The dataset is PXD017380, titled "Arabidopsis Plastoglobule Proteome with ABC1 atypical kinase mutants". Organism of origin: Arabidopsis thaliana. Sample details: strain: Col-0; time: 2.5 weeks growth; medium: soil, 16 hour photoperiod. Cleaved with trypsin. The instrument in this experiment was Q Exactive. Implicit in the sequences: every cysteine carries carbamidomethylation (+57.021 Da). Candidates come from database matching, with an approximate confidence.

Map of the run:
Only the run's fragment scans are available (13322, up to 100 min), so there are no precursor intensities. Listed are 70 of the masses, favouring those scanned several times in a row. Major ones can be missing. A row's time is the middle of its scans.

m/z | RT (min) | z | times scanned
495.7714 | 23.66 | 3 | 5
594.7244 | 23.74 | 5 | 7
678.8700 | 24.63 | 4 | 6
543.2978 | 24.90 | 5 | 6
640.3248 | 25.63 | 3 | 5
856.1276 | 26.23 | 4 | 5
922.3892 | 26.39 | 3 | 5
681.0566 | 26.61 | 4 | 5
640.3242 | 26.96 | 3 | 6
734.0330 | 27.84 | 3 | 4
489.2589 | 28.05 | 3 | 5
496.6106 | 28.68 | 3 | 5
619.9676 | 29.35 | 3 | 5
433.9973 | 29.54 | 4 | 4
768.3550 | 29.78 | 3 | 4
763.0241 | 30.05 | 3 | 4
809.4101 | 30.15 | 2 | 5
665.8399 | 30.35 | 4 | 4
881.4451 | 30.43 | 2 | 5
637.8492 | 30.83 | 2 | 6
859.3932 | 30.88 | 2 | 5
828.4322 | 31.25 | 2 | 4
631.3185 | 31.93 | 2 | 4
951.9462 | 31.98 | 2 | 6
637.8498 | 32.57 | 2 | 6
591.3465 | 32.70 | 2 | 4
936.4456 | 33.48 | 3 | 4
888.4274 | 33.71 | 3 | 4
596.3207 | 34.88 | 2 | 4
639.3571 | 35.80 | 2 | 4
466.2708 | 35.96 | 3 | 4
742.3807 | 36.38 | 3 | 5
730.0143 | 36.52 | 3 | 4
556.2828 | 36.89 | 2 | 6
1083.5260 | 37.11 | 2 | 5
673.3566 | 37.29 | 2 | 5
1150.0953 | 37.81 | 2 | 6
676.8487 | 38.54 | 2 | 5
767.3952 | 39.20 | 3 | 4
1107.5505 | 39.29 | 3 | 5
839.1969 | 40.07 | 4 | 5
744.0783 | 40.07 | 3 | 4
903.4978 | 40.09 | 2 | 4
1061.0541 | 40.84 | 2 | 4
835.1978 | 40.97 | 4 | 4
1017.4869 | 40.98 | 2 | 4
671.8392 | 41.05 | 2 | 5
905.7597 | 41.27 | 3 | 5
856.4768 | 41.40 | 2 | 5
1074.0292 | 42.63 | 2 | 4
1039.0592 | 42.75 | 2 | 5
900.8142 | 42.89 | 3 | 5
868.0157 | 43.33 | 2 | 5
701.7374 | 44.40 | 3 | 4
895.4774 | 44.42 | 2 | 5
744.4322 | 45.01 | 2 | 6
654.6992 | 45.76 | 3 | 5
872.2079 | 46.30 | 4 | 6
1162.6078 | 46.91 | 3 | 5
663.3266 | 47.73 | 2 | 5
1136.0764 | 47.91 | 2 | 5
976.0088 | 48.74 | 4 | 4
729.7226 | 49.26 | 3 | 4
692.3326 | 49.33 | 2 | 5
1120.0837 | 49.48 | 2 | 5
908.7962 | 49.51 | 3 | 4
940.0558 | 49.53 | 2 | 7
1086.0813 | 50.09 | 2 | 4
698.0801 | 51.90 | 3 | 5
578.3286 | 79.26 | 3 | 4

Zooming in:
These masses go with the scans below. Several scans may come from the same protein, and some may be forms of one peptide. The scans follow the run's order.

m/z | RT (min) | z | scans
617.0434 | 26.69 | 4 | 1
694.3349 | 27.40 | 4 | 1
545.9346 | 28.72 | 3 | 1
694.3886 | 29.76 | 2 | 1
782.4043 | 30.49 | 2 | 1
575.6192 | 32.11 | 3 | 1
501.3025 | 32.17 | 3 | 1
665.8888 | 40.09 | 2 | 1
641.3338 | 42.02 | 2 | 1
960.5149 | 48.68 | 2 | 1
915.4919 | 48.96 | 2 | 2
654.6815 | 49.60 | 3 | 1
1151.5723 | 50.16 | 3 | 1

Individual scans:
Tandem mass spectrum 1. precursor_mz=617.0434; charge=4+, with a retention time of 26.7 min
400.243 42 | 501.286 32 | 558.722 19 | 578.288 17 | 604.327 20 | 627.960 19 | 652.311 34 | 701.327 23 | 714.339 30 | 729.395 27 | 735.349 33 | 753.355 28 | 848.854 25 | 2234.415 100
Fragment matches: 578.288 (y10++), 652.311 (b6), 714.339 (y13++), 735.349 (b7-H2O), 753.355 (b7)
Call: HVAQSETVGEGSQEGFQHVADPR
P(correct): 60%
Close rivals: nothing close
Source protein: Protein FAR1-RELATED SEQUENCE 4 (FRS4, Q6NQJ7), if the peptide is right

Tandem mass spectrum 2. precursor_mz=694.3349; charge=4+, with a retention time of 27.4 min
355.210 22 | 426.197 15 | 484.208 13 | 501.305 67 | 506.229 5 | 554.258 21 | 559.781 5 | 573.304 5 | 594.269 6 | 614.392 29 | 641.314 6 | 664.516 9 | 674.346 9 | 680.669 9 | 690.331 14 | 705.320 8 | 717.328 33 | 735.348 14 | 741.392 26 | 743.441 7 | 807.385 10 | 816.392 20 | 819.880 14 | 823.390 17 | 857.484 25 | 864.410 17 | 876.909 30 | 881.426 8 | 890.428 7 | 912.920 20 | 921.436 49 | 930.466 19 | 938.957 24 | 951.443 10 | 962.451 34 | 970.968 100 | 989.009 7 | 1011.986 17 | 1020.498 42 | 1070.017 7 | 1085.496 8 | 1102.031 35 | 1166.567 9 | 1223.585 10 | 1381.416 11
Fragment matches: 426.197 (b4-H2O), 484.208 (b5-NH3), 501.305 (y4), 554.258 (b6-H2O), 559.781 (y9++), 614.392 (y5), 674.346 (y11++), 680.669 (y17+++), 705.320 (b13-H2O++), 717.328 (b7-H2O), 735.348 (b7), 743.441 (y6), 807.385 (y13++), 816.392 (b8-H2O), 819.880 (b15-H2O++), 857.484 (y7), 864.410 (y14++), 876.909 (b16-H2O++), 912.920 (y15-NH3++), 921.436 (y15++), 962.451 (y16-NH3++), 970.968 (y16++), 1011.986 (y17-NH3++), 1020.498 (y17++), 1102.031 (y18++), 1223.585 (y21++)
Call: QSLDGAYVVNNHETQNM(ox)NELPEKK
P(correct): 99%
Close rivals: nothing close
Source protein: Probable transmembrane GTPase FZO-like, chloroplastic (FZL, Q1KPV0)

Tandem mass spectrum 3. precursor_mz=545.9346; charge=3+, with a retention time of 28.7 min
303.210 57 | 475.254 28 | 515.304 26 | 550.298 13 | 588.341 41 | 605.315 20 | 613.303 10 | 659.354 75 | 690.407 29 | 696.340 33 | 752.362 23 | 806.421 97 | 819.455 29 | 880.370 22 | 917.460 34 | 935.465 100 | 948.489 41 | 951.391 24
Fragment matches: 303.210 (y2), 515.304 (y4), 659.354 (y6), 696.340 (y12++), 806.421 (y7), 917.460 (y8-H2O), 935.465 (y8)
Call: MLENNVEFGSPDKR
P(correct): 90%
Close rivals: nothing close
Source protein: ATP-dependent zinc metalloprotease FTSH 9, chloroplastic (FTSH9, Q9FIM2)

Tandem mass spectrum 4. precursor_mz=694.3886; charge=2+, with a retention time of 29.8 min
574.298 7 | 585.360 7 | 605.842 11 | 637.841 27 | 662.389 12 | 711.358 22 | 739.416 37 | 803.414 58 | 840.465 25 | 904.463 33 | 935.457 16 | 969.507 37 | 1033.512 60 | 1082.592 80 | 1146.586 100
Fragment matches: 585.360 (b5), 605.842 (y11-CH4SO++), 637.841 (y11++), 662.389 (prec-CH4SO++), 739.416 (y7-CH4SO), 803.414 (y7), 840.465 (y8-CH4SO), 904.463 (y8), 969.507 (y9-CH4SO), 1033.512 (y9), 1082.592 (y10-CH4SO), 1146.586 (y10)
Call: LKLETPM(ox)AIAER
P(correct): 90%
Close rivals: nothing close
Source protein: Probable transmembrane GTPase FZO-like, chloroplastic (FZL, Q1KPV0)

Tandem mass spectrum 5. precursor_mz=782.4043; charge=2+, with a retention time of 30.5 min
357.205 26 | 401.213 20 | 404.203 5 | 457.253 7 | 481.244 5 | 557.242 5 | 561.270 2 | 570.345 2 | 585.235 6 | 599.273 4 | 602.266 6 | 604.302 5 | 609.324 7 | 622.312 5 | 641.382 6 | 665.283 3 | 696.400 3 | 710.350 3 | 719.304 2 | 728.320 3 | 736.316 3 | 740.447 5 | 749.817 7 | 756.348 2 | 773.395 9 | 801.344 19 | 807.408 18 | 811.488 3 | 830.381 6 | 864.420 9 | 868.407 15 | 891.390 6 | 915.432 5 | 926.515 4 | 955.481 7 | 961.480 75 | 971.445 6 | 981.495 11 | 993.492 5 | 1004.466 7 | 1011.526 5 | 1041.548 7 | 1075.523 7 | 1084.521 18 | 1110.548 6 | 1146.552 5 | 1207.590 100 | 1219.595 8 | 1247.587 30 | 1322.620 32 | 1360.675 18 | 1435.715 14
Fragment matches: 599.273 (PELSGD internal), 604.302 (y11++), 609.324 (y5), 696.400 (b6), 773.395 (prec-H2O++), 868.407 (y8), 955.481 (b9), 981.495 (y9), 1084.521 (b10), 1110.548 (y10), 1207.590 (y11), 1219.595 (a11), 1247.587 (b11), 1322.620 (y12), 1360.675 (b12), 1435.715 (y13)
Call: KLDPELSGDEYIGK
P(correct): 99%
Close rivals: nothing close
Source protein: AT3G11560 protein (At3g11560, Q8H0W4)

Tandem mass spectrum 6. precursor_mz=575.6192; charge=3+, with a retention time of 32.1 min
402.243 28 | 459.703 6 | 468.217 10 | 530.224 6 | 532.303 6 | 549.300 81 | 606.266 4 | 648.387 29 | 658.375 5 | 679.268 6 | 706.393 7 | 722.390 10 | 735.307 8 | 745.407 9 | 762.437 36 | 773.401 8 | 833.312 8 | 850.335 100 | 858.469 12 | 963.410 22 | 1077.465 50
Fragment matches: 402.243 (y3), 530.224 (b9-H2O++), 606.266 (b5), 648.387 (y5), 735.307 (b6), 745.407 (y6-NH3), 762.437 (y6), 833.312 (b7-NH3), 850.335 (b7), 963.410 (b8), 1077.465 (b9)
Call: GNYRDEDINVFVQR
P(correct): 90%
Close rivals: nothing close
Source protein: AT3G11560 protein (At3g11560, Q8H0W4)

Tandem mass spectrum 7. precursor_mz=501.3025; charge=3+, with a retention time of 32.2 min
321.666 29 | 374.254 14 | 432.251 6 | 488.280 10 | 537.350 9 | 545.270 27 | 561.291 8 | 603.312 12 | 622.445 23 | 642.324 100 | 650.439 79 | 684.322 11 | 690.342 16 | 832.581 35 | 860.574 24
Fragment matches: 321.666 (y6++), 374.254 (b7++), 537.350 (b5), 545.270 (y5), 622.445 (a6), 642.324 (y6), 650.439 (b6), 832.581 (a8), 860.574 (b8)
Call: LLRPGIPLPGSEPR
P(correct): 90%
Close rivals: nothing close
Source protein: ATP-dependent zinc metalloprotease FTSH 9, chloroplastic (FTSH9, Q9FIM2) (or a close relative)

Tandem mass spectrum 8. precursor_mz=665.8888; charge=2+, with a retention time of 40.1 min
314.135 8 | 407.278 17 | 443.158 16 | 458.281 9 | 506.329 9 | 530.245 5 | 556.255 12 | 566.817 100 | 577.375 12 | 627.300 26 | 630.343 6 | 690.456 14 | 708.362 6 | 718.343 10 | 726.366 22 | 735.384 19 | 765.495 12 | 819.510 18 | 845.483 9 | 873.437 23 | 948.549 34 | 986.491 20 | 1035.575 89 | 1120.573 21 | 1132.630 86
Fragment matches: 314.135 (PSE internal), 506.329 (y4), 566.817 (y10++), 577.375 (y5), 627.300 (PSEELA internal), 690.456 (y6), 819.510 (y7), 948.549 (y8), 1035.575 (y9), 1132.630 (y10)
Call: VVPSEELAVFIK
P(correct): 99%
Close rivals: nothing close
Source protein: ATP-dependent zinc metalloprotease FTSH 9, chloroplastic (FTSH9, Q9FIM2)

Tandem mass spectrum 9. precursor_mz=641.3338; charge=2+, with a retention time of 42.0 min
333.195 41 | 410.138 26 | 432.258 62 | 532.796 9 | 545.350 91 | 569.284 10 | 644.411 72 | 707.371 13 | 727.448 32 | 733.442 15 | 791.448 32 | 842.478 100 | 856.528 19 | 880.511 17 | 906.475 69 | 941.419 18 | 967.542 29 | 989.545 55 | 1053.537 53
Fragment matches: 410.138 (FDM(ox) internal), 432.258 (y4), 644.411 (y6), 727.448 (y7-CH4SO), 791.448 (y7), 842.478 (y8-CH4SO), 906.475 (y8), 989.545 (y9-CH4SO), 1053.537 (y9)
Call: DLFDM(ox)VIVSAR
P(correct): 99%
Close rivals: nothing close
Source protein: 5'-nucleotidase domain-containing protein 4 (AN1_LOCUS25143, A0A654G9M2)

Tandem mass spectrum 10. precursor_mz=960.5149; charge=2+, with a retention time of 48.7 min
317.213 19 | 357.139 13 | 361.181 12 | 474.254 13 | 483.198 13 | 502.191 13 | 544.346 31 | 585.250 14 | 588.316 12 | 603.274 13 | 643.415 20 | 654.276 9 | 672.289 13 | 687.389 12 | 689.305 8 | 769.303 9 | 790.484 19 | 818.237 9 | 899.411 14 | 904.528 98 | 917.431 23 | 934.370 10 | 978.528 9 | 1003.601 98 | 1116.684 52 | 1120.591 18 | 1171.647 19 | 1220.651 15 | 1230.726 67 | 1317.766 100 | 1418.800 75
Fragment matches: 317.213 (y3), 544.346 (y5), 585.250 (b6-H2O), 603.274 (b6), 643.415 (y6), 672.289 (b7-H2O), 790.484 (y7), 899.411 (b9-H2O), 904.528 (y8), 917.431 (b9), 1003.601 (y9), 1116.684 (y10), 1230.726 (y11), 1317.766 (y12), 1418.800 (y13)
Call: DLSDATSNLVNFVNIVAK
P(correct): 99%
Close rivals: nothing close
Source protein: Probable transmembrane GTPase FZO-like, chloroplastic (FZL, Q1KPV0)

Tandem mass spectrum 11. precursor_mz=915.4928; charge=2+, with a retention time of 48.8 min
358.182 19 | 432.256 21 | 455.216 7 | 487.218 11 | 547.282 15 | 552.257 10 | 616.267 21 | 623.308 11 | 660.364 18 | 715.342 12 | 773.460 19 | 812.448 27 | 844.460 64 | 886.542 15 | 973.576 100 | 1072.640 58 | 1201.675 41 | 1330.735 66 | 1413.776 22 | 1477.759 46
Fragment matches: 358.182 (PLM(ox) internal), 432.256 (y4), 547.282 (y5), 616.267 (PLM(ox)EE internal), 660.364 (y6), 773.460 (y7), 812.448 (y15-CH4SO++), 844.460 (y15++), 886.542 (y8), 973.576 (y9), 1072.640 (y10), 1201.675 (y11), 1330.735 (y12), 1477.759 (y13)
Call: AAPLM(ox)EEVSLLIDAVSR
P(correct): 99%
Close rivals: nothing close
Source protein: Probable transmembrane GTPase FZO-like, chloroplastic (FZL, Q1KPV0)

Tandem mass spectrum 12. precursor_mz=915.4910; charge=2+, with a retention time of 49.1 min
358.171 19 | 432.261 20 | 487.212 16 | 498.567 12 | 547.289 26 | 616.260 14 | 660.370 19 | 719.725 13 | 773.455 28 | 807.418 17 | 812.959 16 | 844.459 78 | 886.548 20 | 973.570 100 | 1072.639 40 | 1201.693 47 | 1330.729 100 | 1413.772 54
Same precursor as scan 11 and at about the same time. Recurring here: scan 11's y6, y7, y8, y9, y10, y11, y12 and y15++.
Fragment matches: 432.261 (y4), 547.289 (y5), 660.370 (y6), 773.455 (y7), 844.459 (y15++), 886.548 (y8), 973.570 (y9), 1072.639 (y10), 1201.693 (y11), 1330.729 (y12), 1413.772 (y13-CH4SO)
Call: AAPLM(ox)EEVSLLIDAVSR
P(correct): 99%
Close rivals: nothing close
Source protein: Probable transmembrane GTPase FZO-like, chloroplastic (FZL, Q1KPV0)

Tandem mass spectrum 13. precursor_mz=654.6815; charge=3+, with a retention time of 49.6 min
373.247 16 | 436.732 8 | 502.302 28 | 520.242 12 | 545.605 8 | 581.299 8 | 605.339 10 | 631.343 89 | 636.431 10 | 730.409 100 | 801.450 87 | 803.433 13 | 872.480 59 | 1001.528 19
Fragment matches: 502.302 (y4), 520.242 (b4), 631.343 (y5), 730.409 (y6), 801.450 (y7), 803.433 (b7), 872.480 (y8), 1001.528 (y9)
Call: YVEQLVASAEAAVEEVVR
P(correct): 90%
Close rivals: nothing close
Source protein: Probable glutamyl endopeptidase, chloroplastic (GEP, Q8VZF3)

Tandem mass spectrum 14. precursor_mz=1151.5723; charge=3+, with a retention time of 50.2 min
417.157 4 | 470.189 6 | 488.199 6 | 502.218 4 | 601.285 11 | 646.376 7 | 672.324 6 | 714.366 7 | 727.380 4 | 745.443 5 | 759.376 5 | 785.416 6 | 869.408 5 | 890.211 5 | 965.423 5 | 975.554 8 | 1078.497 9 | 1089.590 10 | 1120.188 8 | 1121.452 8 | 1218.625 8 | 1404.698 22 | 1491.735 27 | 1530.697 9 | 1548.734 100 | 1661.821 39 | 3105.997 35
Fragment matches: 417.157 (b4), 470.189 (b5-H2O), 488.199 (b5), 601.285 (b6), 646.376 (y6), 714.366 (b7), 745.443 (y7), 785.416 (b8), 1089.590 (y10), 1218.625 (y11), 1404.698 (y13), 1491.735 (y14), 1548.734 (y15), 1661.821 (y16)
Call: DVDSALIASSSEGADFLILGSGEEDTQVADSLLK
P(correct): 90%
Close rivals: nothing close
Source protein: Probable transmembrane GTPase FZO-like, chloroplastic (FZL, Q1KPV0)

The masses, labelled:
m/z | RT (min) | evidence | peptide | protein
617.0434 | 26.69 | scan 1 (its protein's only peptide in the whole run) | HVAQSETVGEGSQEGFQHVADPR (uncertain) | FRS4, if the peptide is right (rests on one peptide)
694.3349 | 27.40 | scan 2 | QSLDGAYVVNNHETQNM(ox)NELPEKK | FZL
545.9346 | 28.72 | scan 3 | MLENNVEFGSPDKR | FTSH9
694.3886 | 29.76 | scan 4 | LKLETPM(ox)AIAER | FZL
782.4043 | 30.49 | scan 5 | KLDPELSGDEYIGK | AT3G11560 protein (Q8H0W4)
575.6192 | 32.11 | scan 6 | GNYRDEDINVFVQR | AT3G11560 protein (Q8H0W4)
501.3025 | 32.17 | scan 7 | LLRPGIPLPGSEPR | FTSH9 (or a close relative)
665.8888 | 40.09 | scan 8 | VVPSEELAVFIK | FTSH9
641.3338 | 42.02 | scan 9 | DLFDM(ox)VIVSAR | 5'-nucleotidase domain-containing protein 4 (A0A654G9M2)
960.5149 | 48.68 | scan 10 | DLSDATSNLVNFVNIVAK | FZL
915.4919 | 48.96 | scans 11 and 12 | AAPLM(ox)EEVSLLIDAVSR | FZL
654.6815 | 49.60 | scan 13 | YVEQLVASAEAAVEEVVR | GEP
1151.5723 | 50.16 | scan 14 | DVDSALIASSSEGADFLILGSGEEDTQVADSLLK | FZL

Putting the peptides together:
- Scans 2, 4, 10, 11, 12 and 14: 5 peptides of Probable transmembrane GTPase FZO-like, chloroplastic (FZL, Q1KPV0). These scans cover residues 193-226, 273-296, 329-345, 579-590 and 849-866 of its 912 residues.
- Scans 3, 7 and 8: 3 peptides of ATP-dependent zinc metalloprotease FTSH 9, chloroplastic (FTSH9, Q9FIM2). These scans cover residues 155-168, 256-269 and 781-792 of its 806 residues. 1 of the peptides could also come from a close relative.
- Scans 5 and 6: 2 peptides of AT3G11560 protein (At3g11560, Q8H0W4). These scans cover residues 176-189 and 660-673 of its 872 residues.